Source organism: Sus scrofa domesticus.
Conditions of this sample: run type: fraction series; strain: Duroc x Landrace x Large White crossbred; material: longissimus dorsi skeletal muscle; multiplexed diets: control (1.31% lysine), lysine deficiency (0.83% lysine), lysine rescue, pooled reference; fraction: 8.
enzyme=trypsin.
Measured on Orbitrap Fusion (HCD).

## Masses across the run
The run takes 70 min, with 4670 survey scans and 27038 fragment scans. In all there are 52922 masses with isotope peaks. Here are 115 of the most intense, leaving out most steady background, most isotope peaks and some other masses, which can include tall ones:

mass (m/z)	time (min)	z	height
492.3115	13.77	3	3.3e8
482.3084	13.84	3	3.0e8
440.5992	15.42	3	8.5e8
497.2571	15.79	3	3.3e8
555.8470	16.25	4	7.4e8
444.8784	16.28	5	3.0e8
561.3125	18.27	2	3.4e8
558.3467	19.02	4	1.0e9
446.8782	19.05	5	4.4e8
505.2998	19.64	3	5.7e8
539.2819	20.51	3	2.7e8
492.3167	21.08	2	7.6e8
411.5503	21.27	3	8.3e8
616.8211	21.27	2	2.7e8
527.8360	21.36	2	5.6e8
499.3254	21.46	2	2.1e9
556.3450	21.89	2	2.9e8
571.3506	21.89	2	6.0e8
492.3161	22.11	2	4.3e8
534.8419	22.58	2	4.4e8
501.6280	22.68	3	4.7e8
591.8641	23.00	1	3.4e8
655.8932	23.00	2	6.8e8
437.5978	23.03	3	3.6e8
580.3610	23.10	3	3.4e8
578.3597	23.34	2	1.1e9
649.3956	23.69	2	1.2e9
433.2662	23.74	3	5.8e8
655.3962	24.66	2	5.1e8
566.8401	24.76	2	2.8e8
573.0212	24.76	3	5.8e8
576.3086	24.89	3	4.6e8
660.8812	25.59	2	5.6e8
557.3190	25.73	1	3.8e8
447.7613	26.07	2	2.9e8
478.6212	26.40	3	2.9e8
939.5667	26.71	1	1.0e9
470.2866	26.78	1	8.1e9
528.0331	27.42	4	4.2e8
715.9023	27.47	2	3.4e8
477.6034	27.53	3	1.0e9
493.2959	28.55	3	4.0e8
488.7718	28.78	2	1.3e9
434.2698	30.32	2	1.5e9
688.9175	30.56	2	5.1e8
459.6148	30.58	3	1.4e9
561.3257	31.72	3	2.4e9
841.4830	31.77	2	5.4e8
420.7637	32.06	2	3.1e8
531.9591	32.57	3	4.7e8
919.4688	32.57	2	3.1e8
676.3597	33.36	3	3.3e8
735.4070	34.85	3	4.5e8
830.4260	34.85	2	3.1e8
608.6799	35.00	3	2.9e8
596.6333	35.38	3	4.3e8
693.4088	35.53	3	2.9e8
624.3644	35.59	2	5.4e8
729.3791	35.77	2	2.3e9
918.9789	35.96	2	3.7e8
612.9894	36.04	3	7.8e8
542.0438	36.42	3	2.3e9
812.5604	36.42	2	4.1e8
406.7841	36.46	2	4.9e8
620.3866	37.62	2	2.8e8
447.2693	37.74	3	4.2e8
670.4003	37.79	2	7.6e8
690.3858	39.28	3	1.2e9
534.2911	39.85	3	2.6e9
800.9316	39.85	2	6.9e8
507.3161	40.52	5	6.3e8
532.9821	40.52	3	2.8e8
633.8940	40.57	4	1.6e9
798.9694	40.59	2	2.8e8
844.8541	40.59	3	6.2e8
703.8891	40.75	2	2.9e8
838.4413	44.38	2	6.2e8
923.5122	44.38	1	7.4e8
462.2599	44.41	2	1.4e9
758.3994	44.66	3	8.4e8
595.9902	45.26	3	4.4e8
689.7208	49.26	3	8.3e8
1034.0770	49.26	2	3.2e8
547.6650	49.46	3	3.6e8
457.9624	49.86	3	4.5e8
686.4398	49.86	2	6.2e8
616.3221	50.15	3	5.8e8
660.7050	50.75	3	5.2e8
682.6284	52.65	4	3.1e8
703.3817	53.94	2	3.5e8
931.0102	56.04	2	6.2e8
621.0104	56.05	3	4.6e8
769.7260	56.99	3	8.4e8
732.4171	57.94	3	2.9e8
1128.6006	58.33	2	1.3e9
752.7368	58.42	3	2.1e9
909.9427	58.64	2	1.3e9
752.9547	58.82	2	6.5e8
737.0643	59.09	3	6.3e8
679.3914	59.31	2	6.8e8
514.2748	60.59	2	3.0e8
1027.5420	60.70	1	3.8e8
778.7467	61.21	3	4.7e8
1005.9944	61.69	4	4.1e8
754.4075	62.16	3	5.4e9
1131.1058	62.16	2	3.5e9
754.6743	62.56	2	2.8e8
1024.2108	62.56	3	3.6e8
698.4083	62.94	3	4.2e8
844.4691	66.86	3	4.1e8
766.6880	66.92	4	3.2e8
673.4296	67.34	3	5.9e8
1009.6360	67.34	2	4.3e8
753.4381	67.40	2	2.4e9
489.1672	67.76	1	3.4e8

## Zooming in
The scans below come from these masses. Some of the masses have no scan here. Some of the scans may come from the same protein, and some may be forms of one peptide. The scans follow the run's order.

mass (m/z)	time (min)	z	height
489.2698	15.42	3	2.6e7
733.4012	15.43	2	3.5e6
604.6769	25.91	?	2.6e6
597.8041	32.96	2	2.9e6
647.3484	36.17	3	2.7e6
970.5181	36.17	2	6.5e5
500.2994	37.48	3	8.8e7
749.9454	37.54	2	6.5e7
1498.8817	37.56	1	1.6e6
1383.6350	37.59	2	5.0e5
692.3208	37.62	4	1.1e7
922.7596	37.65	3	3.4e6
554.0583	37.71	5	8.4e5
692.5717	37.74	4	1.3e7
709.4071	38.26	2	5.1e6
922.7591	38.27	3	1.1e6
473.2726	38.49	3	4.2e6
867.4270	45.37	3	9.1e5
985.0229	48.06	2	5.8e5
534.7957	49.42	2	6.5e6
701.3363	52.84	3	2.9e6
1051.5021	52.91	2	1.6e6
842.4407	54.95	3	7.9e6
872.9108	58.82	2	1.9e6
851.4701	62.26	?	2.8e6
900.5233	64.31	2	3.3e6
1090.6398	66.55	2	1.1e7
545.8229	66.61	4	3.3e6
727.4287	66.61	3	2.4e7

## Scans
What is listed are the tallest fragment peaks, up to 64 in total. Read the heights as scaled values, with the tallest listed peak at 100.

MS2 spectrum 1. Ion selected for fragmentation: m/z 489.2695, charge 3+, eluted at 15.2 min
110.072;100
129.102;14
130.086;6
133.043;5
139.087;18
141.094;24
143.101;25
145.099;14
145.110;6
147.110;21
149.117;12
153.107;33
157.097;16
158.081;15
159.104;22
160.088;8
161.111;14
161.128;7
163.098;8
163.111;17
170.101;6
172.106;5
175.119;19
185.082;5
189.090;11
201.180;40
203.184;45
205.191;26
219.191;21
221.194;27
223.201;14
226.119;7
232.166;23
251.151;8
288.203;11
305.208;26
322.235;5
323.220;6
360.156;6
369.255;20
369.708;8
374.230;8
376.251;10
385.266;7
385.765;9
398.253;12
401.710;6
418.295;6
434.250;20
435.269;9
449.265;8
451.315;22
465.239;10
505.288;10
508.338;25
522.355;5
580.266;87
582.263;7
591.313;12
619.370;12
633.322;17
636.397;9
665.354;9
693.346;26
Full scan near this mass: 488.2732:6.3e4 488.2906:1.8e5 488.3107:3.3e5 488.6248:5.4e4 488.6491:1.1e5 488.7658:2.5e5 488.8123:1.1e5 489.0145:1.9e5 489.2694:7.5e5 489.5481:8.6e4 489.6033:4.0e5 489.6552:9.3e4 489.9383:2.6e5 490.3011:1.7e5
Interpreted peaks: 451.315 (y1 +K[iTRAQ8plex]), 508.338 (y2 +G), 636.397 (y3 +Q), 465.239 (b1 +[iTRAQ8plex]-C[Carbamidomethyl]), 580.266 (b2 +D), 693.346 (b3 +L), 619.370 (y3-NH3), 665.354 (a3), 110.072 (Imm-H), 133.043 (Imm-C(cam)), 305.208 (whole tag)
Proposed peptides:
- [iTRAQ8plex]-C[Carbamidomethyl]DLHQGK[iTRAQ8plex] - 0.99

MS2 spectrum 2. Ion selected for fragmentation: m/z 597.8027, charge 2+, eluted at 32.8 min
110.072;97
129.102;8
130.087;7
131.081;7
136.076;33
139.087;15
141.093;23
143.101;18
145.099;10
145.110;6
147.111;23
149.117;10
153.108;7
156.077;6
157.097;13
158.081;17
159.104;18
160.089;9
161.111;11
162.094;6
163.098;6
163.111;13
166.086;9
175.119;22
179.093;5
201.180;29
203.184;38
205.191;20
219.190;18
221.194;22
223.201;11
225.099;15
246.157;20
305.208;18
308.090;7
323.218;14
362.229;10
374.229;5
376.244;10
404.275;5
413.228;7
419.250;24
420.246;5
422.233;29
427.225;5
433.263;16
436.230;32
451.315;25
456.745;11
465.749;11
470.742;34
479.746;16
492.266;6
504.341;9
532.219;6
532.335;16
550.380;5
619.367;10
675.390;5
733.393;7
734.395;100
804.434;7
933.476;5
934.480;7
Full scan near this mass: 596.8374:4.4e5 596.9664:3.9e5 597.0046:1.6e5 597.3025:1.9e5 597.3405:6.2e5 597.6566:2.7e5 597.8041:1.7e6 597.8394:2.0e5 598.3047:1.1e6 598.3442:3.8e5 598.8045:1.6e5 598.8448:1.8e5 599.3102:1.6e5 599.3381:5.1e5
Interpreted peaks: 166.086 (y1 +F), 362.229 (b1 +[iTRAQ8plex]-G), 419.250 (b2 +G), 532.335 (b3 +I), 619.367 (b4 +S), 734.395 (b5 +D), 436.230 (b6²⁺ +H), 479.746 (b7²⁺ +S), 427.225 (b6-H2O²⁺), 470.742 (b7-H2O²⁺), 504.341 (a3), 110.072 (Imm-H)
Proposed peptides:
- [iTRAQ8plex]-GGISDHSAF - 0.99

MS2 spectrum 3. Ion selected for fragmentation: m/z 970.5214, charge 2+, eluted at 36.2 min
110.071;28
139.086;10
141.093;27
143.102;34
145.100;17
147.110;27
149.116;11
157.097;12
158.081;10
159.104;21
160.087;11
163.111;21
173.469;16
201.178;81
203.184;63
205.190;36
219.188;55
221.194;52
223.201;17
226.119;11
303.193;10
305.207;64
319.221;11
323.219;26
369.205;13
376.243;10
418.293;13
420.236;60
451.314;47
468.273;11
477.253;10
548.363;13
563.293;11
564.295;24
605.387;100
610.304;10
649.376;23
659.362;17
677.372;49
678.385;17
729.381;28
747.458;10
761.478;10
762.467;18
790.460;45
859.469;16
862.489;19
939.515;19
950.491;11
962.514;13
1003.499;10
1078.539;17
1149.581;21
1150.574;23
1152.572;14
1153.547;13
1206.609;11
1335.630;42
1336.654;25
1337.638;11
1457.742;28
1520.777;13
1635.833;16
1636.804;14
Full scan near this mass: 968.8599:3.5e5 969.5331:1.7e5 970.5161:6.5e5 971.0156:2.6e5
Interpreted peaks: 451.314 (y1 +K[iTRAQ8plex]), 605.387 (y3 +PG), 862.489 (y6 +AGE), 1150.574 (y8 +C[Carbamidomethyl]Q), 1520.777 (y12), 420.236 (b1 +[iTRAQ8plex]-D), 477.253 (b2 +G), 564.295 (b3 +S), 677.372 (b4 +L), 790.460 (b5 +I), 950.491 (b6 +C[Carbamidomethyl]), 1078.539 (b7 +Q), 1149.581 (b8 +A), 1206.609 (b9 +G), 1335.630 (b10 +E), 659.362 (b4-H2O), 649.376 (a4)
Proposed peptides:
- [iTRAQ8plex]-DGSLIC[Carbamidomethyl]QAGEPGK[iTRAQ8plex] - 0.99

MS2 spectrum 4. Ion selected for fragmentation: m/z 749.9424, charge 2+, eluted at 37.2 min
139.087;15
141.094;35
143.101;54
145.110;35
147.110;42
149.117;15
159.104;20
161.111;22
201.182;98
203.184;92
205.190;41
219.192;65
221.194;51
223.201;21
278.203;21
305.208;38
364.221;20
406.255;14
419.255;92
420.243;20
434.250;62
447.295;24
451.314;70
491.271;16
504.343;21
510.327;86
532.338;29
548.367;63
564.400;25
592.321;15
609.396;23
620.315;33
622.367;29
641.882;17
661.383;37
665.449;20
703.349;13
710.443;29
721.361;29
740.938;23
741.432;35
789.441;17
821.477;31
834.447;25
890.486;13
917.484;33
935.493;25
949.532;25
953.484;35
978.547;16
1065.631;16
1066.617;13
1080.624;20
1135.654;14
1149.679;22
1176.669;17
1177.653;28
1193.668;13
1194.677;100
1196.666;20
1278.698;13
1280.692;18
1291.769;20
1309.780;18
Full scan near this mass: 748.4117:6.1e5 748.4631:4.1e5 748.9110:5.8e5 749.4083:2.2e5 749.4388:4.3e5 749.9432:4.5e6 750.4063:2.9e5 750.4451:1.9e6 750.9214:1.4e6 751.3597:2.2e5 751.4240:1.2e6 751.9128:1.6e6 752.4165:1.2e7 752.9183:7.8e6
Interpreted peaks: 451.314 (y1 +K[iTRAQ8plex]), 564.400 (y2 +L), 665.449 (y3 +T), 1065.631 (y7), 434.250 (b1 +[iTRAQ8plex]-E), 491.271 (b2 +G), 620.315 (b3 +E), 721.361 (b4 +T), 834.447 (b5 +L), 935.493 (b6 +T), 703.349 (b4-H2O), 917.484 (b6-H2O), 406.255 (a1), 592.321 (a3), 740.938 (precursor-H2O²⁺), 741.432 (precursor-NH3²⁺), 305.208 (whole tag)
Proposed peptides:
- [iTRAQ8plex]-EGETLTLK[iTRAQ8plex] - 0.99

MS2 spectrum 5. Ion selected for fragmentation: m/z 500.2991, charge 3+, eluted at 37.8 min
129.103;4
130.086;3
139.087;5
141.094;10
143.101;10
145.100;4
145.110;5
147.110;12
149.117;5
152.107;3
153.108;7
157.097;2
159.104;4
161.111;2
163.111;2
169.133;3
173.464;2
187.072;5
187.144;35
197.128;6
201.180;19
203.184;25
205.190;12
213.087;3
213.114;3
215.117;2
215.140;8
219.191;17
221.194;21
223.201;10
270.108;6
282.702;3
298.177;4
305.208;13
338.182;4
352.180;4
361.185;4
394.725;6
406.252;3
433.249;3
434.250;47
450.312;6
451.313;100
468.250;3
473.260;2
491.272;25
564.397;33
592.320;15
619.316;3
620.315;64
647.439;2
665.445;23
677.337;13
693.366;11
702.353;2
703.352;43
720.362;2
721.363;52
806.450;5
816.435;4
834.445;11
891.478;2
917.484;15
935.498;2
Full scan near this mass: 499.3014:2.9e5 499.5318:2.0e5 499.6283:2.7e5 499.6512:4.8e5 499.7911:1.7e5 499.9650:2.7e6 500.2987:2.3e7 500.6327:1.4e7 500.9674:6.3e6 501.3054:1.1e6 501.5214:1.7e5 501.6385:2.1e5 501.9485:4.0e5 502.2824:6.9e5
Same neutral mass as scan 4, at another charge. The peaks in common include that scan's b2, b3, b4, b5, b6, y1, y2 and y3.
Interpreted peaks: 451.313 (y1 +K[iTRAQ8plex]), 564.397 (y2 +L), 282.702 (y2²⁺), 665.445 (y3 +T), 434.250 (b1 +[iTRAQ8plex]-E), 491.272 (b2 +G), 620.315 (b3 +E), 721.363 (b4 +T), 834.445 (b5 +L), 935.498 (b6 +T), 647.439 (y3-H2O), 473.260 (b2-H2O), 703.352 (b4-H2O), 816.435 (b5-H2O), 917.484 (b6-H2O), 592.320 (a3), 693.366 (a4), 806.450 (a5), 187.072 (internal GE), 305.208 (whole tag)
Proposed peptides:
- [iTRAQ8plex]-EGETLTLK[iTRAQ8plex] - 0.99

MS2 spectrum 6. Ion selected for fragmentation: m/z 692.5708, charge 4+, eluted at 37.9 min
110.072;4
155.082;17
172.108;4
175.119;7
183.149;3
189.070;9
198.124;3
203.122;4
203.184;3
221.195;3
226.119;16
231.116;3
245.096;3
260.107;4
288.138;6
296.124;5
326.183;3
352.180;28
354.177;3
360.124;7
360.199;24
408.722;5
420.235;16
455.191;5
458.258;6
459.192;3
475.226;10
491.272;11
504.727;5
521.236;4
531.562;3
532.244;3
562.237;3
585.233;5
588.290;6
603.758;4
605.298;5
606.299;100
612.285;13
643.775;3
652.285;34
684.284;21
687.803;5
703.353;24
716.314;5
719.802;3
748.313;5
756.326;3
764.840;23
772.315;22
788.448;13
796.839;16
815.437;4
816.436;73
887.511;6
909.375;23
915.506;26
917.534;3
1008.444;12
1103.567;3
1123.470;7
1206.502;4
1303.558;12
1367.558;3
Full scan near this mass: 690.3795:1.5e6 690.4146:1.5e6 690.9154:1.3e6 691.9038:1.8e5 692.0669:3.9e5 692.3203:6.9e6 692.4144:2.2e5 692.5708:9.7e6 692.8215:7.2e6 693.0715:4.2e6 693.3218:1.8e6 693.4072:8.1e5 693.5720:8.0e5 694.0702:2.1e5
Interpreted peaks: 175.119 (y1 +R), 360.199 (y3 +AN), 475.226 (y4 +D), 612.285 (y5 +H), 772.315 (y6 +C[Carbamidomethyl]), 909.375 (y7 +H), 455.191 (y7²⁺), 1008.444 (y8 +V), 504.727 (y8²⁺), 1123.470 (y9 +D), 562.237 (y9²⁺), 1367.558 (y11 +PM[Oxidation]), 684.284 (y11²⁺), 719.802 (y12²⁺ +A), 748.313 (y13²⁺ +G), 796.839 (y14²⁺ +P), 531.562 (y14³⁺), 420.235 (b1 +[iTRAQ8plex]-D), 491.272 (b2 +A), 606.299 (b3 +D), 703.353 (b4 +P), 816.436 (b5 +L), 915.506 (b6 +V), 1103.567 (b8 +MG), 1206.502 (y10-CH4SO), 1303.558 (y11-CH4SO), 652.285 (y11-CH4SO²⁺), 687.803 (y12-CH4SO²⁺), 716.314 (y13-CH4SO²⁺), 764.840 (y14-CH4SO²⁺), 588.290 (b3-H2O), 788.448 (a5), 887.511 (a6), 155.082 (internal PG), 189.070 (internal MG), 203.122 (internal VM-CO), 226.119 (internal GAP), 231.116 (internal VM), 245.096 (internal PM[Oxidation]), 260.107 (internal MGA), 288.138 (internal VMG), 360.124 (internal PM[Oxidation]D), 459.192 (internal PM[Oxidation]DV), 585.233 (internal PGAPM[Oxidation]D), 110.072 (Imm-H)
Proposed peptides:
- [iTRAQ8plex]-DADPLVMGAPGAPM[Oxidation]DVHC[Carbamidomethyl]HDANR isolated at M+1 - 0.65
- [iTRAQ8plex]-DADPLVMGAPGAP[Oxidation]MDVHC[Carbamidomethyl]HDANR isolated at M+1 - 0.35

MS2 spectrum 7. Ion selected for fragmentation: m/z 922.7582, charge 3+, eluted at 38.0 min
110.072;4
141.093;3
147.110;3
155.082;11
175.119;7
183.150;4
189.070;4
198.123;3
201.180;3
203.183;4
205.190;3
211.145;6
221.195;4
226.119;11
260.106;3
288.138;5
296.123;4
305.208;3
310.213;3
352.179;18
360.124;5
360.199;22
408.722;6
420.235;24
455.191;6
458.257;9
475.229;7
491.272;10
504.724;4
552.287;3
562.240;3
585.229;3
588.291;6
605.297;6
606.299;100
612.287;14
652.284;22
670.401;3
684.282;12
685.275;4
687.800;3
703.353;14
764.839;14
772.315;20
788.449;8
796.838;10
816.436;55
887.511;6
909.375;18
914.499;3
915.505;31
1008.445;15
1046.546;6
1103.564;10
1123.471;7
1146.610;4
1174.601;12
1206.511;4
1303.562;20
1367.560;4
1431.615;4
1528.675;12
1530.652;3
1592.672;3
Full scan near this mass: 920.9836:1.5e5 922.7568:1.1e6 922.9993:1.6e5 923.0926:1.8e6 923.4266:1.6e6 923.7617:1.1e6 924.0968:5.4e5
Interpreted peaks: 175.119 (y1 +R), 360.199 (y3 +AN), 475.229 (y4 +D), 612.287 (y5 +H), 772.315 (y6 +C[Carbamidomethyl]), 909.375 (y7 +H), 455.191 (y7²⁺), 1008.445 (y8 +V), 504.724 (y8²⁺), 1123.471 (y9 +D), 562.240 (y9²⁺), 1367.560 (y11 +PM[Oxidation]), 684.282 (y11²⁺), 1592.672 (y14 +PGA), 796.838 (y14²⁺), 420.235 (b1 +[iTRAQ8plex]-D), 491.272 (b2 +A), 606.299 (b3 +D), 703.353 (b4 +P), 816.436 (b5 +L), 915.505 (b6 +V), 1046.546 (b7 +M), 1103.564 (b8 +G), 1174.601 (b9 +A), 1206.511 (y10-CH4SO), 1303.562 (y11-CH4SO), 652.284 (y11-CH4SO²⁺), 1431.615 (y13-CH4SO), 1528.675 (y14-CH4SO), 764.839 (y14-CH4SO²⁺), 588.291 (b3-H2O), 788.449 (a5), 887.511 (a6), 1146.610 (a9), 155.082 (internal PG), 183.150 (internal PL-CO), 189.070 (internal MG), 211.145 (internal PL), 226.119 (internal GAP), 260.106 (internal MGA), 288.138 (internal VMG), 310.213 (internal PLV), 360.124 (internal PM[Oxidation]D), 585.229 (internal PGAPM[Oxidation]D), 110.072 (Imm-H)
Proposed peptides:
- [iTRAQ8plex]-DADPLVMGAPGAPM[Oxidation]DVHC[Carbamidomethyl]HDANR - 0.99

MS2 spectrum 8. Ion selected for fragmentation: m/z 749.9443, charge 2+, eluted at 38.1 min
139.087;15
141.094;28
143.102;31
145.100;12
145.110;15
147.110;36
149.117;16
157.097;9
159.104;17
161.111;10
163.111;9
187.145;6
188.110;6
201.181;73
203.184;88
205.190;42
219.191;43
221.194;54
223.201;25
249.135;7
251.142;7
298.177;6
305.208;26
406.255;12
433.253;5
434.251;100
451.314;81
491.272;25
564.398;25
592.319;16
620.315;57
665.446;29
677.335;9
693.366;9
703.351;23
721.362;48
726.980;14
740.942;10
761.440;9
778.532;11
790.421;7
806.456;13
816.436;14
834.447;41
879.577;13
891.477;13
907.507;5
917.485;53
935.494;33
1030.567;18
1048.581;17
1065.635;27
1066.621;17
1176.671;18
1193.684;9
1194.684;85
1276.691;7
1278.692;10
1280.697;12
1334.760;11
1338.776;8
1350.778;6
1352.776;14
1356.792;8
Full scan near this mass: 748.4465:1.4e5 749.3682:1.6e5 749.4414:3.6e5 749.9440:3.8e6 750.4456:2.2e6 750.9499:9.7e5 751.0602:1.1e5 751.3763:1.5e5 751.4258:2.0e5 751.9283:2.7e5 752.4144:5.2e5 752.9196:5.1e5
The same neutral mass as scan 5, in a different charge state and at about the same time. The peaks in common include that scan's b2, b3, b4, b5, b6, y1, y2 and y3.
Interpreted peaks: 451.314 (y1 +K[iTRAQ8plex]), 564.398 (y2 +L), 665.446 (y3 +T), 778.532 (y4 +L), 879.577 (y5 +T), 1065.635 (y7 +GE), 434.251 (b1 +[iTRAQ8plex]-E), 491.272 (b2 +G), 620.315 (b3 +E), 721.362 (b4 +T), 834.447 (b5 +L), 935.494 (b6 +T), 1048.581 (b7 +L), 703.351 (b4-H2O), 816.436 (b5-H2O), 917.485 (b6-H2O), 1030.567 (b7-H2O), 406.255 (a1), 592.319 (a3), 693.366 (a4), 806.456 (a5), 740.942 (precursor-H2O²⁺)
Proposed peptides:
- [iTRAQ8plex]-EGETLTLK[iTRAQ8plex] - 0.99

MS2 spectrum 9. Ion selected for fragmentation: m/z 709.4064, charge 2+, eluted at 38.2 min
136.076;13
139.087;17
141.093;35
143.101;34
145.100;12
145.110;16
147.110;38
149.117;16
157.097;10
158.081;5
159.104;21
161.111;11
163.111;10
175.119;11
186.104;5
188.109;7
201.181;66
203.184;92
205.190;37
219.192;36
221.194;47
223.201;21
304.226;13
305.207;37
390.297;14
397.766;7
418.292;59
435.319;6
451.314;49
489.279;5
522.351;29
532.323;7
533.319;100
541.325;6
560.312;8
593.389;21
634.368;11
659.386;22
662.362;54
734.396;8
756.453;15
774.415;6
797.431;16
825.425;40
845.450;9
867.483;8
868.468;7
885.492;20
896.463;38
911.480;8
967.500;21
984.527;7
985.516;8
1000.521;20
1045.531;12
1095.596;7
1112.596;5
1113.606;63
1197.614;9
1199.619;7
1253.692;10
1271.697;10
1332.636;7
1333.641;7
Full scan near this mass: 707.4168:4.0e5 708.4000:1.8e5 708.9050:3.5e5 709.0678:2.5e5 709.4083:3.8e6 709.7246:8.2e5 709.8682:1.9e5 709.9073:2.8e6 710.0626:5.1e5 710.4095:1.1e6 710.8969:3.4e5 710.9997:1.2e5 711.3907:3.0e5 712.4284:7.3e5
Interpreted peaks: 451.314 (y1 +K[iTRAQ8plex]), 522.351 (y2 +A), 593.389 (y3 +A), 756.453 (y4 +Y), 885.492 (y5 +E), 1000.521 (y6 +D), 418.292 (b1 +[iTRAQ8plex]-L), 533.319 (b2 +D), 662.362 (b3 +E), 825.425 (b4 +Y), 896.463 (b5 +A), 967.500 (b6 +A), 867.483 (y5-H2O), 868.468 (y5-NH3), 390.297 (a1), 634.368 (a3), 797.431 (a4), 136.076 (Imm-Y)
Proposed peptides:
- [iTRAQ8plex]-LDEYAAK[iTRAQ8plex] - 0.99

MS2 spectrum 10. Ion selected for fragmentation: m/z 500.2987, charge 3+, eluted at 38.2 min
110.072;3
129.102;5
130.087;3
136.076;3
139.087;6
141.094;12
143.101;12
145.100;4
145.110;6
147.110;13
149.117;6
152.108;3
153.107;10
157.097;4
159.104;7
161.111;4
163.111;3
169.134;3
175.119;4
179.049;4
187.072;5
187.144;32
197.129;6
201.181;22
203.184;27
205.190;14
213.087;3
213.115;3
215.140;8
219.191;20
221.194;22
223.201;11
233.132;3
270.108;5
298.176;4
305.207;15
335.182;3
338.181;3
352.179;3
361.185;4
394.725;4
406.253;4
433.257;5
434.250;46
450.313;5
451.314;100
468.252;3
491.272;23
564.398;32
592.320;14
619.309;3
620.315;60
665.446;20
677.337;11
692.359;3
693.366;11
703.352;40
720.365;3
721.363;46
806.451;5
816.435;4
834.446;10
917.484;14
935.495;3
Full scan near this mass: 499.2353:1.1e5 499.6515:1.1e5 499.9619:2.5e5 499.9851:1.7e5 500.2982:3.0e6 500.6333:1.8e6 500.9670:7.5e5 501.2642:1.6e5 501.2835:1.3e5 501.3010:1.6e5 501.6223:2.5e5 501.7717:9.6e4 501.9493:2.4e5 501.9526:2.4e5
The same neutral mass as scan 8, at another charge and at about the same time. Recurring here: that scan's b2, b3, b4, b5, b6, y1, y2 and y3.
Interpreted peaks: 451.314 (y1 +K[iTRAQ8plex]), 564.398 (y2 +L), 665.446 (y3 +T), 434.250 (b1 +[iTRAQ8plex]-E), 491.272 (b2 +G), 620.315 (b3 +E), 721.363 (b4 +T), 834.446 (b5 +L), 935.495 (b6 +T), 703.352 (b4-H2O), 816.435 (b5-H2O), 917.484 (b6-H2O), 406.253 (a1), 592.320 (a3), 693.366 (a4), 806.451 (a5), 187.072 (internal GE), 187.144 (internal TL-CO), 197.129 (internal TL-H2O), 215.140 (internal TL)
Proposed peptides:
- [iTRAQ8plex]-EGETLTLK[iTRAQ8plex] - 0.99

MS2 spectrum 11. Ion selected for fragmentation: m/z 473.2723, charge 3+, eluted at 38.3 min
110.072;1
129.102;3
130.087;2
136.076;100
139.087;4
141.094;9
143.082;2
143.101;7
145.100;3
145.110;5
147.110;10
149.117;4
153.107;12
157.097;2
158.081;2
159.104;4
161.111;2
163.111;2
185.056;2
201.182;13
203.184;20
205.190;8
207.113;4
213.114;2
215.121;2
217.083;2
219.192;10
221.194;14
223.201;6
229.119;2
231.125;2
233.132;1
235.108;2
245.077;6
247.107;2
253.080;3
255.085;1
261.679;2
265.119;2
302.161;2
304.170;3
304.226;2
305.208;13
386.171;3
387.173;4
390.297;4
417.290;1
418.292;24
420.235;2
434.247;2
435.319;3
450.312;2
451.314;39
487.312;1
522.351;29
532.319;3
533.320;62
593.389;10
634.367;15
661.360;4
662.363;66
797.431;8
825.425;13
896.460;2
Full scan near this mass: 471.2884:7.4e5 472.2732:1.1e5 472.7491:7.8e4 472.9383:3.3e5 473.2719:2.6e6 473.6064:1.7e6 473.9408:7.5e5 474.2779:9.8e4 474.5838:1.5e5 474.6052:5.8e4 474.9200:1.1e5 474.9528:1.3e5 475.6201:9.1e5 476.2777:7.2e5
The same neutral mass as scan 9, in a different charge state and at about the same time. The peaks in common include scan 9's b1, b2, b3, b4, b5, y1, y2 and y3.
Interpreted peaks: 451.314 (y1 +K[iTRAQ8plex]), 522.351 (y2 +A), 261.679 (y2²⁺), 593.389 (y3 +A), 418.292 (b1 +[iTRAQ8plex]-L), 533.320 (b2 +D), 662.363 (b3 +E), 825.425 (b4 +Y), 896.460 (b5 +A), 434.247 (y5-H2O²⁺), 390.297 (a1), 634.367 (a3), 797.431 (a4), 207.113 (internal YA-CO), 235.108 (internal YA), 245.077 (internal DE), 136.076 (Imm-Y), 305.208 (whole tag)
Proposed peptides:
- [iTRAQ8plex]-LDEYAAK[iTRAQ8plex] - 0.99

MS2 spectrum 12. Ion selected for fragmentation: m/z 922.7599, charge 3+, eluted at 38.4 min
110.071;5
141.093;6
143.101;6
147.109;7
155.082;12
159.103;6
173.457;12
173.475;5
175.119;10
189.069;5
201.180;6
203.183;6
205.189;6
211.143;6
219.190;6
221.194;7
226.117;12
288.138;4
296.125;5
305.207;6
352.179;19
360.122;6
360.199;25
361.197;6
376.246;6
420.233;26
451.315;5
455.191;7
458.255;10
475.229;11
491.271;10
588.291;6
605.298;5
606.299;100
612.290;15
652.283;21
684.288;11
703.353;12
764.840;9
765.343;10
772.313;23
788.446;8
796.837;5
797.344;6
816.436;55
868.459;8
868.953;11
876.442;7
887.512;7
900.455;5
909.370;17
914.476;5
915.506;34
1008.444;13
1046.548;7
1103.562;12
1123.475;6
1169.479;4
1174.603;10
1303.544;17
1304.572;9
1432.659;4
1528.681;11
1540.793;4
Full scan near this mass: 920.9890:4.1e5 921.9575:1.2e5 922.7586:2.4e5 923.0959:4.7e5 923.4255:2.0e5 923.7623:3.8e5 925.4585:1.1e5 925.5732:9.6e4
The same precursor as scan 7 and at about the same time. Recurring here: that scan's y5, y6, y7, y7²⁺, y8, y9, y11²⁺ and y14²⁺.
Interpreted peaks: 175.119 (y1 +R), 360.199 (y3 +AN), 475.229 (y4 +D), 612.290 (y5 +H), 772.313 (y6 +C[Carbamidomethyl]), 909.370 (y7 +H), 455.191 (y7²⁺), 1008.444 (y8 +V), 1123.475 (y9 +D), 684.288 (y11²⁺ +PM[Oxidation]), 796.837 (y14²⁺ +PGA), 420.233 (b1 +[iTRAQ8plex]-D), 491.271 (b2 +A), 606.299 (b3 +D), 703.353 (b4 +P), 816.436 (b5 +L), 915.506 (b6 +V), 1046.548 (b7 +M), 1103.562 (b8 +G), 1174.603 (b9 +A), 652.283 (y11-CH4SO²⁺), 764.840 (y14-CH4SO²⁺), 588.291 (b3-H2O), 788.446 (a5), 887.512 (a6), 155.082 (internal PG), 189.069 (internal MG), 211.143 (internal PL), 226.117 (internal GAP), 288.138 (internal VMG), 360.122 (internal PM[Oxidation]D), 110.071 (Imm-H), 765.343 (y14-CH4SO²⁺ M+1), 797.344 (y14²⁺ M+1)
Proposed peptides:
- [iTRAQ8plex]-DADPLVMGAPGAPM[Oxidation]DVHC[Carbamidomethyl]HDANR - 0.99

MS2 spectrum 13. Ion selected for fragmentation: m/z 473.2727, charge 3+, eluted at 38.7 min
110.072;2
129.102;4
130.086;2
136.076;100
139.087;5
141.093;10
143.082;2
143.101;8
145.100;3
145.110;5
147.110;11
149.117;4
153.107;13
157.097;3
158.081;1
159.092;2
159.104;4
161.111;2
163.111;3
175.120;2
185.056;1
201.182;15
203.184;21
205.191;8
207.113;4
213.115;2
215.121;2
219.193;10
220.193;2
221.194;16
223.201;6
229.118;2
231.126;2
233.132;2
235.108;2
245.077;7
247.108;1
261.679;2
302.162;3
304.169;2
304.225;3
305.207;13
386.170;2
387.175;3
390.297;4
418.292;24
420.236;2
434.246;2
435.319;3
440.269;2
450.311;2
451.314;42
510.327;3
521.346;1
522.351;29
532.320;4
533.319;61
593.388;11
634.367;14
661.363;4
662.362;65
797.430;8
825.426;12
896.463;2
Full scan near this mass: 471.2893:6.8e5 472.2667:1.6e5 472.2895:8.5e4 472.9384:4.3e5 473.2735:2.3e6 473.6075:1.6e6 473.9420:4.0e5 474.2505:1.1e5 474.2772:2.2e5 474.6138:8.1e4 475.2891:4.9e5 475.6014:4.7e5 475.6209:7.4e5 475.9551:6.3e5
Same precursor as scan 11 and at about the same time. Shared peaks include scan 11's b2, b3, b4, b5, y1, y2, y2²⁺ and y3.
Interpreted peaks: 451.314 (y1 +K[iTRAQ8plex]), 522.351 (y2 +A), 261.679 (y2²⁺), 593.388 (y3 +A), 418.292 (b1 +[iTRAQ8plex]-L), 533.319 (b2 +D), 662.362 (b3 +E), 825.426 (b4 +Y), 896.463 (b5 +A), 434.246 (y5-H2O²⁺), 390.297 (a1), 634.367 (a3), 797.430 (a4), 143.082 (internal AA), 207.113 (internal YA-CO), 235.108 (internal YA), 245.077 (internal DE), 136.076 (Imm-Y)
Proposed peptides:
- [iTRAQ8plex]-LDEYAAK[iTRAQ8plex] - 0.98

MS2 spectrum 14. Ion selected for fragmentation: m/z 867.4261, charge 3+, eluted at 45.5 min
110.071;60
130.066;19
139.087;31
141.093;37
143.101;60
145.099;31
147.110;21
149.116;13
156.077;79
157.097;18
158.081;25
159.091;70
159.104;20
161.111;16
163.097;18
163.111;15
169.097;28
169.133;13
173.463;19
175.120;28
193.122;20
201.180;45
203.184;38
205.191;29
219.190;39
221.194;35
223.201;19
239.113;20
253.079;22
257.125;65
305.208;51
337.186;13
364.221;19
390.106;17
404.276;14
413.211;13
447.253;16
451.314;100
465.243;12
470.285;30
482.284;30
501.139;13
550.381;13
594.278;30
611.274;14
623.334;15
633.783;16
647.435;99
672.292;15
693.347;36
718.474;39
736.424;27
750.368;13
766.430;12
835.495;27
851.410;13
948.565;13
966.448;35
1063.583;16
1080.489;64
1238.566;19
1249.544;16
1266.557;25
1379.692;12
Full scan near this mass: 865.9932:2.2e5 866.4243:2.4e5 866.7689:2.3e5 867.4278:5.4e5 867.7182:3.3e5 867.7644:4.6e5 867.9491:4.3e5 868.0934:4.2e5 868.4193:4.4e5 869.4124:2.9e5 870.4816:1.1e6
Interpreted peaks: 451.314 (y1 +K[iTRAQ8plex]), 550.381 (y2 +V), 647.435 (y3 +P), 718.474 (y4 +A), 465.243 (b1 +[iTRAQ8plex]-C[Carbamidomethyl]), 594.278 (b2 +E), 693.347 (b3 +V), 750.368 (b4 +G), 851.410 (b5 +T), 966.448 (b6 +D), 1080.489 (b7 +N), 1266.557 (b8 +W), 1249.544 (b8-NH3), 1238.566 (a8), 390.106 (internal C[Carbamidomethyl]ND), 159.091 (Imm-W), 305.208 (whole tag)
Proposed peptides:
- [iTRAQ8plex]-C[Carbamidomethyl]EVGTDNWVQC[Carbamidomethyl]NDAPVK[iTRAQ8plex] - 0.99

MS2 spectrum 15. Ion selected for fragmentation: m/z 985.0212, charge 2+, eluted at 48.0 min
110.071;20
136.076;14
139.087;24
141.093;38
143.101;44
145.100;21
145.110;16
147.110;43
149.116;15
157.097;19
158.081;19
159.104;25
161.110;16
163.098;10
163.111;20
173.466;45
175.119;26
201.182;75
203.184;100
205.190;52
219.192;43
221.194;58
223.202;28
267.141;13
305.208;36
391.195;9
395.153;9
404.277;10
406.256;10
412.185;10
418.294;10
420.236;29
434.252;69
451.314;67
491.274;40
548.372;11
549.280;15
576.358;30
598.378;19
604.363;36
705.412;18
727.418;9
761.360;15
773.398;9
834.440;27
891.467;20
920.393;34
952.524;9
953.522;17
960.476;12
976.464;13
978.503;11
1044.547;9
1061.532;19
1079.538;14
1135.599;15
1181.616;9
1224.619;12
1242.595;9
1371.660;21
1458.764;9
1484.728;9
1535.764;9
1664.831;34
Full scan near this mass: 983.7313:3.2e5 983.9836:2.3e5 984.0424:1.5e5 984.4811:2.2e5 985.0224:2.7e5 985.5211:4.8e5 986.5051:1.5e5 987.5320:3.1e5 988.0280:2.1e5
Interpreted peaks: 451.314 (y1 +K[iTRAQ8plex]), 598.378 (y2 +F), 727.418 (y3 +E), 1135.599 (y7), 1535.764 (y11), 434.252 (b1 +[iTRAQ8plex]-E), 491.274 (b2 +G), 604.363 (b3 +L), 705.412 (b4 +T), 834.440 (b5 +E), 891.467 (b6 +G), 978.503 (b7 +S), 1079.538 (b8 +T), 1242.595 (b9 +Y), 1371.660 (b10 +E), 960.476 (b7-H2O), 1061.532 (b8-H2O), 1224.619 (b9-H2O), 406.256 (a1), 576.358 (a3), 136.076 (Imm-Y), 305.208 (whole tag)
Proposed peptides:
- [iTRAQ8plex]-EGLTEGSTYEFK[iTRAQ8plex] - 0.99

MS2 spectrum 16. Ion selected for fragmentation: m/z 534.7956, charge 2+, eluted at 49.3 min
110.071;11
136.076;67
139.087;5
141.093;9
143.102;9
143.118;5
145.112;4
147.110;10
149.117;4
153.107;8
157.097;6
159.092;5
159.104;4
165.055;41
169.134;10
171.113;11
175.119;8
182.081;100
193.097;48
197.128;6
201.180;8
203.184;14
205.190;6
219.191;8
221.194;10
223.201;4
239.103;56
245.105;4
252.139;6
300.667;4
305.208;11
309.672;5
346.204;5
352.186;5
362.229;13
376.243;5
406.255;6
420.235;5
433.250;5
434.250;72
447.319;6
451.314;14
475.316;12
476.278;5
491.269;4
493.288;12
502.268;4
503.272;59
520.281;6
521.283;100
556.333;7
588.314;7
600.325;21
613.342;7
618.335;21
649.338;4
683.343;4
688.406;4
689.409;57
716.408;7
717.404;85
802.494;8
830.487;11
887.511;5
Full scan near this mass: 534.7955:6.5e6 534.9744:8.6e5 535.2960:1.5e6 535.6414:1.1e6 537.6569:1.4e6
Interpreted peaks: 182.081 (y1 +Y), 239.103 (y2 +G), 352.186 (y3 +L), 434.250 (b1 +[iTRAQ8plex]-E), 521.283 (b2 +S), 618.335 (b3 +P), 717.404 (b4 +V), 830.487 (b5 +L), 887.511 (b6 +G), 503.272 (b2-H2O), 600.325 (b3-H2O), 406.255 (a1), 493.288 (a2), 689.409 (a4), 802.494 (a5), 143.118 (internal LG-CO), 169.134 (internal PV-CO), 171.113 (internal LG), 197.128 (internal PV), 136.076 (Imm-Y)
Proposed peptides:
- [iTRAQ8plex]-ESPVLGY - 0.98

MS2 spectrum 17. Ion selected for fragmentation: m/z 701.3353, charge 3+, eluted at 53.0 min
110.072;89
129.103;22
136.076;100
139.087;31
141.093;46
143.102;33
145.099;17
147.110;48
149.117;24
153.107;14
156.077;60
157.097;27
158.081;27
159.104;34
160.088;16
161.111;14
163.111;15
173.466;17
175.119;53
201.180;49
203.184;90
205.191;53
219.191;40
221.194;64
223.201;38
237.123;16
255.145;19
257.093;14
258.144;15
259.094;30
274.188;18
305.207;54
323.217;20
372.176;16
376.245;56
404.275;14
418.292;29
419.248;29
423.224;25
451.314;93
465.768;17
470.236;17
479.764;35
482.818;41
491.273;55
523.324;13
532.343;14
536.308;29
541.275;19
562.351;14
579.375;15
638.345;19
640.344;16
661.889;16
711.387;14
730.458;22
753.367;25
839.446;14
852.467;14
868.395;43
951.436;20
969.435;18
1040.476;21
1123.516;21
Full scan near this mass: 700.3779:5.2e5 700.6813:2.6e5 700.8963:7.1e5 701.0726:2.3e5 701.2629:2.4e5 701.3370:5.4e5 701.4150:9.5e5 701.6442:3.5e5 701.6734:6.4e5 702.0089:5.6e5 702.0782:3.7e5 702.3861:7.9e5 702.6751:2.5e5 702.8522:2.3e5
Interpreted peaks: 156.077 (y1 +H), 255.145 (y2 +V), 470.236 (y4 +TN), 541.275 (y5 +A), 640.344 (y6 +V), 711.387 (y7 +A), 376.245 (b1 +[iTRAQ8plex]-A), 491.273 (b2 +D), 638.345 (b3 +F), 753.367 (b4 +D), 868.395 (b5 +D), 969.435 (b6 +T), 1040.476 (b7 +A), 951.436 (b6-H2O), 1123.516 (b8-H2O), 258.144 (internal SAV), 110.072 (Imm-H), 136.076 (Imm-Y)
Proposed peptides:
- [iTRAQ8plex]-ADFDDTATYSAVATNVH - 0.99

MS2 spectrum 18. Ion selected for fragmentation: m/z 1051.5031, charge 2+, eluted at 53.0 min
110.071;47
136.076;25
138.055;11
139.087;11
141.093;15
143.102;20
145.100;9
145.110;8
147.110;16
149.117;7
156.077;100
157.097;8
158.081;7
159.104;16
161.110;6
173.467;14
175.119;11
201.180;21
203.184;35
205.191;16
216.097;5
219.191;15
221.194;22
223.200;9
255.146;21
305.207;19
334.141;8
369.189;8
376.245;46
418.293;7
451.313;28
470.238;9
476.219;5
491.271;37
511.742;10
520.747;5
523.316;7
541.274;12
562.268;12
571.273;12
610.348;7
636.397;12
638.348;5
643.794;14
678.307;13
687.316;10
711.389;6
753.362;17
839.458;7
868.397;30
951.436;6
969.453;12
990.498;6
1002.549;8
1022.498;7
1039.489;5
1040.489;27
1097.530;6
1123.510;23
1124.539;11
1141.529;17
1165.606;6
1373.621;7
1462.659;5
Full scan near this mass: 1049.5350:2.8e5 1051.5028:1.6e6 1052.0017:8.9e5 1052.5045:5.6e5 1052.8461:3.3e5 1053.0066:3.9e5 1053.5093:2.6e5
Same neutral mass as scan 17, in a different charge state and at about the same time. Shared peaks include that scan's b5, b6, b7, y1, y2, y4, y5 and y7.
Interpreted peaks: 156.077 (y1 +H), 255.146 (y2 +V), 369.189 (y3 +N), 470.238 (y4 +T), 541.274 (y5 +A), 711.389 (y7 +AV), 376.245 (b1 +[iTRAQ8plex]-A), 491.271 (b2 +D), 638.348 (b3 +F), 753.362 (b4 +D), 868.397 (b5 +D), 969.453 (b6 +T), 1040.489 (b7 +A), 1141.529 (b8 +T), 1462.659 (b11 +YSA), 951.436 (b6-H2O), 1123.510 (b8-H2O), 1373.621 (b10-H2O), 610.348 (a3), 216.097 (internal TN), 110.071 (Imm-H), 136.076 (Imm-Y)
Proposed peptides:
- [iTRAQ8plex]-ADFDDTATYSAVATNVH - 0.99

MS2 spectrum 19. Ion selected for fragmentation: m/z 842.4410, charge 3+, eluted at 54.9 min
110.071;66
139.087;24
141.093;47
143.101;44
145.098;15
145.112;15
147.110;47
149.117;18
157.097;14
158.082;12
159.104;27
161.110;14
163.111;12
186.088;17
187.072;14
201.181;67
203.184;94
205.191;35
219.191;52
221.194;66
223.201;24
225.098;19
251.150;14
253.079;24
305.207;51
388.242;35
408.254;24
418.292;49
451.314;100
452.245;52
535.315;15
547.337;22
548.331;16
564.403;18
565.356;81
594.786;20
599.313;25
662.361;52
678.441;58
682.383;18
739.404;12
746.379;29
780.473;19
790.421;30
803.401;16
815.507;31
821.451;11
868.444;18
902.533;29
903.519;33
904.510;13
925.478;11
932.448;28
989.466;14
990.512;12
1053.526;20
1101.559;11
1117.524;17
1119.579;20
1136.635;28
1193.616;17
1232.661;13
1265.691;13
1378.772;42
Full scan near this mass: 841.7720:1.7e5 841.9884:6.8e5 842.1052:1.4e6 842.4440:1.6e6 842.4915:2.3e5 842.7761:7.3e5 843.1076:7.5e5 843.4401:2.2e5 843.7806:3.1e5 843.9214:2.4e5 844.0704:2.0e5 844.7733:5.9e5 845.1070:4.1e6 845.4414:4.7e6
Interpreted peaks: 451.314 (y1 +K[iTRAQ8plex]), 565.356 (y2 +N), 678.441 (y3 +L), 815.507 (y4 +H), 408.254 (y4²⁺), 902.533 (y5 +S), 1136.635 (y7 +SF), 452.245 (b1 +[iTRAQ8plex]-M[Oxidation]), 599.313 (b2 +F), 746.379 (b3 +F), 803.401 (b4 +G), 932.448 (b5 +E), 989.466 (b6 +G), 1117.524 (b7 +Q), 548.331 (y2-NH3), 535.315 (b2-CH4SO), 682.383 (b3-CH4SO), 739.404 (b4-CH4SO), 868.444 (b5-CH4SO), 1053.526 (b7-CH4SO), 110.071 (Imm-H)
Proposed peptides:
- [iTRAQ8plex]-M[Oxidation]FFGEGQASLSFSHLNK[iTRAQ8plex] isolated at M+1 - 0.99

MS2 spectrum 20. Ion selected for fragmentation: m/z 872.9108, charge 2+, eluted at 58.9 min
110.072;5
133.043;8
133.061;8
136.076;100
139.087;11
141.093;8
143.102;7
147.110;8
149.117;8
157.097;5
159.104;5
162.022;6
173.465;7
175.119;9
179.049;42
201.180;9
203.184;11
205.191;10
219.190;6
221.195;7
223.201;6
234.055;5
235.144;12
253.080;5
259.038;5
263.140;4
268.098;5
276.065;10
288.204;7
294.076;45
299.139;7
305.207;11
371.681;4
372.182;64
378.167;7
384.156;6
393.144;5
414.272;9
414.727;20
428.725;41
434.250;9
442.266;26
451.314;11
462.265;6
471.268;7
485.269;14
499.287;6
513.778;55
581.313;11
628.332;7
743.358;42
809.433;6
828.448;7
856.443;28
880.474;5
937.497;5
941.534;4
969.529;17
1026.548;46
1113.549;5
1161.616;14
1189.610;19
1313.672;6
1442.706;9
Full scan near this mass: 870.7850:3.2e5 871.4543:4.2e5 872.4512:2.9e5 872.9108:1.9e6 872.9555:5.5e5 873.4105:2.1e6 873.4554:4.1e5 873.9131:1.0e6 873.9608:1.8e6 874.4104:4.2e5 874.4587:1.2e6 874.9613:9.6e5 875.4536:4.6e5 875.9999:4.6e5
Interpreted peaks: 179.049 (y1 +C[Carbamidomethyl]), 294.076 (y2 +D), 393.144 (y3 +V), 442.266 (b1 +[iTRAQ8plex]-H), 499.287 (b2 +G), 628.332 (b3 +E), 743.358 (b4 +D), 856.443 (b5 +L), 969.529 (b6 +L), 485.269 (b6²⁺), 1026.548 (b7 +G), 513.778 (b7²⁺), 1189.610 (b8 +Y), 276.065 (y2-H2O), 414.272 (a1), 828.448 (a5), 941.534 (a6), 1161.616 (a8), 235.144 (internal YV-CO), 263.140 (internal YV), 378.167 (internal YVD), 384.156 (internal GYY), 110.072 (Imm-H), 133.043 (Imm-C(cam)), 136.076 (Imm-Y)
Proposed peptides:
- [iTRAQ8plex]-HGEDLLGYYVDC[Carbamidomethyl] - 0.99

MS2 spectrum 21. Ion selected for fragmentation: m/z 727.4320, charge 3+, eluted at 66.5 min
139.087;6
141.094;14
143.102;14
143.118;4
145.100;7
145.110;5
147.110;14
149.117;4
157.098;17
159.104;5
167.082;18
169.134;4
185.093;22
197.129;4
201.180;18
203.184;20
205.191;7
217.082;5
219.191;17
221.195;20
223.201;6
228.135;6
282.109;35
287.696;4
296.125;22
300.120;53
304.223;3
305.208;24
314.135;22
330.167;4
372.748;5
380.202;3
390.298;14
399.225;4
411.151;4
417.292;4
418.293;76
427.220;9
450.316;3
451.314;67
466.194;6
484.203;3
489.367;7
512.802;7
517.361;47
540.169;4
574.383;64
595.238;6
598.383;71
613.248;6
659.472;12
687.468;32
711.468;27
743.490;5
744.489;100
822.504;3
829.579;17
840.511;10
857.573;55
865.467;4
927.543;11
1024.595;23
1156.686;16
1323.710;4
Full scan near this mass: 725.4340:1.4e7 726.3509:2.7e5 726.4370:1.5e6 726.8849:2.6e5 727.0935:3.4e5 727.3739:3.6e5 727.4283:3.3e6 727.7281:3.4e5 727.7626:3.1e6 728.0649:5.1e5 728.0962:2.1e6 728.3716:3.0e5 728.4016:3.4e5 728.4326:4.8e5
Interpreted peaks: 451.314 (y1 +K[iTRAQ8plex]), 598.383 (y2 +F), 711.468 (y3 +L), 840.511 (y4 +E), 927.543 (y5 +S), 1024.595 (y6 +P), 512.802 (y6²⁺), 1323.710 (y9 +PSD), 418.293 (b1 +[iTRAQ8plex]-L), 517.361 (b2 +V), 574.383 (b3 +G), 687.468 (b4 +I), 744.489 (b5 +G), 857.573 (b6 +L), 1156.686 (b9 +PSD), 822.504 (y4-H2O), 390.298 (a1), 489.367 (a2), 659.472 (a4), 829.579 (a6), 157.098 (internal VG), 167.082 (internal PS-H2O), 185.093 (internal PS), 217.082 (internal SE), 228.135 (internal GIG), 282.109 (internal PSD-H2O), 296.125 (internal PSE-H2O), 300.120 (internal PSD), 314.135 (internal PSE), 330.167 (internal SEL), 427.220 (internal PSEL), 484.203 (internal PSDPS), 613.248 (internal PSDPSE)
Proposed peptides:
- [iTRAQ8plex]-LVGIGLPSDPSELFK[iTRAQ8plex] - 0.99

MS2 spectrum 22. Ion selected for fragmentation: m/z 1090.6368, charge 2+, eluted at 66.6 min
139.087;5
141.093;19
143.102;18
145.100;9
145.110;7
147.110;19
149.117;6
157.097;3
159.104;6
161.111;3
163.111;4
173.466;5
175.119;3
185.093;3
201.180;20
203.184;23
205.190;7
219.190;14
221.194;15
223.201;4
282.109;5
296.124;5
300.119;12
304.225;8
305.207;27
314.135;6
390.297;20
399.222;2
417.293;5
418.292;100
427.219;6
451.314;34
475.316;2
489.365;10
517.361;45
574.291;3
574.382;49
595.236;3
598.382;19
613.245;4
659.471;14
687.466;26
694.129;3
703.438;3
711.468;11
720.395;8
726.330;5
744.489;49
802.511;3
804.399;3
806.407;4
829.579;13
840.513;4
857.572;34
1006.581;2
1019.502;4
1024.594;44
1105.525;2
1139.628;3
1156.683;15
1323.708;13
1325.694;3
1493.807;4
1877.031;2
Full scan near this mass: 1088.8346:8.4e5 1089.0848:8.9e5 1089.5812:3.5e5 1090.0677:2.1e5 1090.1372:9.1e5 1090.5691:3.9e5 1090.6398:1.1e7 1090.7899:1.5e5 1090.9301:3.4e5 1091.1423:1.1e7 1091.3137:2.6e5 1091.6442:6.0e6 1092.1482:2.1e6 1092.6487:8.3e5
Same neutral mass as scan 21, in a different charge state and at about the same time. The peaks in common include scan 21's b6, b9, y1, y2, y3, y4, y6 and y9.
Interpreted peaks: 451.314 (y1 +K[iTRAQ8plex]), 598.382 (y2 +F), 711.468 (y3 +L), 840.513 (y4 +E), 1024.594 (y6 +PS), 1139.628 (y7 +D), 1323.708 (y9 +PS), 1493.807 (y11 +GL), 418.292 (b1 +[iTRAQ8plex]-L), 517.361 (b2 +V), 574.382 (b3 +G), 687.466 (b4 +I), 744.489 (b5 +G), 857.572 (b6 +L), 1156.683 (b9 +PSD), 1006.581 (y6-H2O), 390.297 (a1), 489.365 (a2), 659.471 (a4), 829.579 (a6), 157.097 (internal VG), 185.093 (internal PS), 282.109 (internal PSD-H2O), 296.124 (internal PSE-H2O), 300.119 (internal PSD), 314.135 (internal PSE), 427.219 (internal PSEL), 613.245 (internal PSDPSE)
Proposed peptides:
- [iTRAQ8plex]-LVGIGLPSDPSELFK[iTRAQ8plex] - 0.99

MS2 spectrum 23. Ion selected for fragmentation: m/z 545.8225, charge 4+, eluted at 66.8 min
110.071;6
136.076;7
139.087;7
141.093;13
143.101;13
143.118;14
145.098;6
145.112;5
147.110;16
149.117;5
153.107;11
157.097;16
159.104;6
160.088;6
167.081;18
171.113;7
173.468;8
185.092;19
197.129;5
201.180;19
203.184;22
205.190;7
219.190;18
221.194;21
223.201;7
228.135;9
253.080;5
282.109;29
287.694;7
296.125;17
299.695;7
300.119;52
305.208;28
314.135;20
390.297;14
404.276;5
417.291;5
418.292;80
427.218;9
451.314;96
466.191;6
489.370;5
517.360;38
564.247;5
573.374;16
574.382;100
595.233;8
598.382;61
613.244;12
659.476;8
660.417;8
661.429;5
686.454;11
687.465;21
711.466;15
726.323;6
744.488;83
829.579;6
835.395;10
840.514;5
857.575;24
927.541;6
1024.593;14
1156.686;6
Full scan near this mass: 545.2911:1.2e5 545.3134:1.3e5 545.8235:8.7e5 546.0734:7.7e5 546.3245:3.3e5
Same neutral mass as scan 22, in a different charge state and at about the same time. The peaks in common include scan 22's b5, b6, b9, y1, y2, y3, y4 and y6.
Interpreted peaks: 451.314 (y1 +K[iTRAQ8plex]), 598.382 (y2 +F), 299.695 (y2²⁺), 711.466 (y3 +L), 840.514 (y4 +E), 927.541 (y5 +S), 1024.593 (y6 +P), 418.292 (b1 +[iTRAQ8plex]-L), 517.360 (b2 +V), 574.382 (b3 +G), 687.465 (b4 +I), 744.488 (b5 +G), 857.575 (b6 +L), 1156.686 (b9 +PSD), 390.297 (a1), 489.370 (a2), 659.476 (a4), 829.579 (a6), 143.118 (internal GI-CO), 157.097 (internal VG), 167.081 (internal PS-H2O), 171.113 (internal GI), 185.092 (internal PS), 228.135 (internal GIG), 282.109 (internal PSD-H2O), 296.125 (internal PSE-H2O), 300.119 (internal PSD), 314.135 (internal PSE), 427.218 (internal PSEL), 613.244 (internal PSDPSE)
Proposed peptides:
- [iTRAQ8plex]-LVGIGLPSDPSELFK[iTRAQ8plex] - 0.99

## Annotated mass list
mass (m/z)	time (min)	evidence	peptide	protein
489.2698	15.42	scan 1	[iTRAQ8plex]-C[Carbamidomethyl]DLHQGK[iTRAQ8plex]	MYOM2
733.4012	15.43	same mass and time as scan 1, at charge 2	[iTRAQ8plex]-C[Carbamidomethyl]DLHQGK[iTRAQ8plex]	MYOM2
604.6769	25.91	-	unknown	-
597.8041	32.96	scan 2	[iTRAQ8plex]-GGISDHSAF	MYOM2
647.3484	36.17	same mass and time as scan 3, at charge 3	[iTRAQ8plex]-DGSLIC[Carbamidomethyl]QAGEPGK[iTRAQ8plex]	MYOM2
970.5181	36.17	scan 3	[iTRAQ8plex]-DGSLIC[Carbamidomethyl]QAGEPGK[iTRAQ8plex]	MYOM2
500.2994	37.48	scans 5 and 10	[iTRAQ8plex]-EGETLTLK[iTRAQ8plex]	MYOM2
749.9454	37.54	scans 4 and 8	[iTRAQ8plex]-EGETLTLK[iTRAQ8plex]	MYOM2
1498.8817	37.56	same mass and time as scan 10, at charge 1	[iTRAQ8plex]-EGETLTLK[iTRAQ8plex]	MYOM2
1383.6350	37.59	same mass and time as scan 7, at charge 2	[iTRAQ8plex]-DADPLVMGAPGAPM[Oxidation]DVHC[Carbamidomethyl]HDANR	MYOM2
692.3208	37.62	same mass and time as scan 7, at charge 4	[iTRAQ8plex]-DADPLVMGAPGAPM[Oxidation]DVHC[Carbamidomethyl]HDANR	MYOM2
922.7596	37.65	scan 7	[iTRAQ8plex]-DADPLVMGAPGAPM[Oxidation]DVHC[Carbamidomethyl]HDANR	MYOM2
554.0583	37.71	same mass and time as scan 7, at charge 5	[iTRAQ8plex]-DADPLVMGAPGAPM[Oxidation]DVHC[Carbamidomethyl]HDANR	MYOM2
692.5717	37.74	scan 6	[iTRAQ8plex]-DADPLVMGAPGAPM[Oxidation]DVHC[Carbamidomethyl]HDANR isolated at M+1 (site uncertain)	MYOM2
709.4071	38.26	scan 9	[iTRAQ8plex]-LDEYAAK[iTRAQ8plex]	MYOM2
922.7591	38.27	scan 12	[iTRAQ8plex]-DADPLVMGAPGAPM[Oxidation]DVHC[Carbamidomethyl]HDANR	MYOM2
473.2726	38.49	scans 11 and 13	[iTRAQ8plex]-LDEYAAK[iTRAQ8plex]	MYOM2
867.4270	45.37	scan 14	[iTRAQ8plex]-C[Carbamidomethyl]EVGTDNWVQC[Carbamidomethyl]NDAPVK[iTRAQ8plex]	MYOM2
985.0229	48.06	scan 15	[iTRAQ8plex]-EGLTEGSTYEFK[iTRAQ8plex]	MYOM2
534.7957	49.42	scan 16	[iTRAQ8plex]-ESPVLGY	MYOM2
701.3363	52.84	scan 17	[iTRAQ8plex]-ADFDDTATYSAVATNVH	MYOM2
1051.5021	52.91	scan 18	[iTRAQ8plex]-ADFDDTATYSAVATNVH	MYOM2
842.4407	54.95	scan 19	[iTRAQ8plex]-M[Oxidation]FFGEGQASLSFSHLNK[iTRAQ8plex] isolated at M+1	MYOM2
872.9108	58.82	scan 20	[iTRAQ8plex]-HGEDLLGYYVDC[Carbamidomethyl]	MYOM2
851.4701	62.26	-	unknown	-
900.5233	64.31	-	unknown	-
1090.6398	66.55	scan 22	[iTRAQ8plex]-LVGIGLPSDPSELFK[iTRAQ8plex]	MYOM2
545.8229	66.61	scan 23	[iTRAQ8plex]-LVGIGLPSDPSELFK[iTRAQ8plex]	MYOM2
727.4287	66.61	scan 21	[iTRAQ8plex]-LVGIGLPSDPSELFK[iTRAQ8plex]	MYOM2

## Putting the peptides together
- Scans 1, 2, 3, 4, 5, 6, 7, 8, 9, 10, 11, 12, 13, 14, 15, 16, 17, 18, 19, 20, 21, 22 and 23: 13 peptides of Myomesin 2 (MYOM2, A0A8D1E6J6). These scans cover residues 36-42, 212-224, 241-257, 313-320, 353-369, 383-391, 396-418, 433-439, 444-460, 659-670, 795-806, 812-826 and 897-903 of its 1484 residues.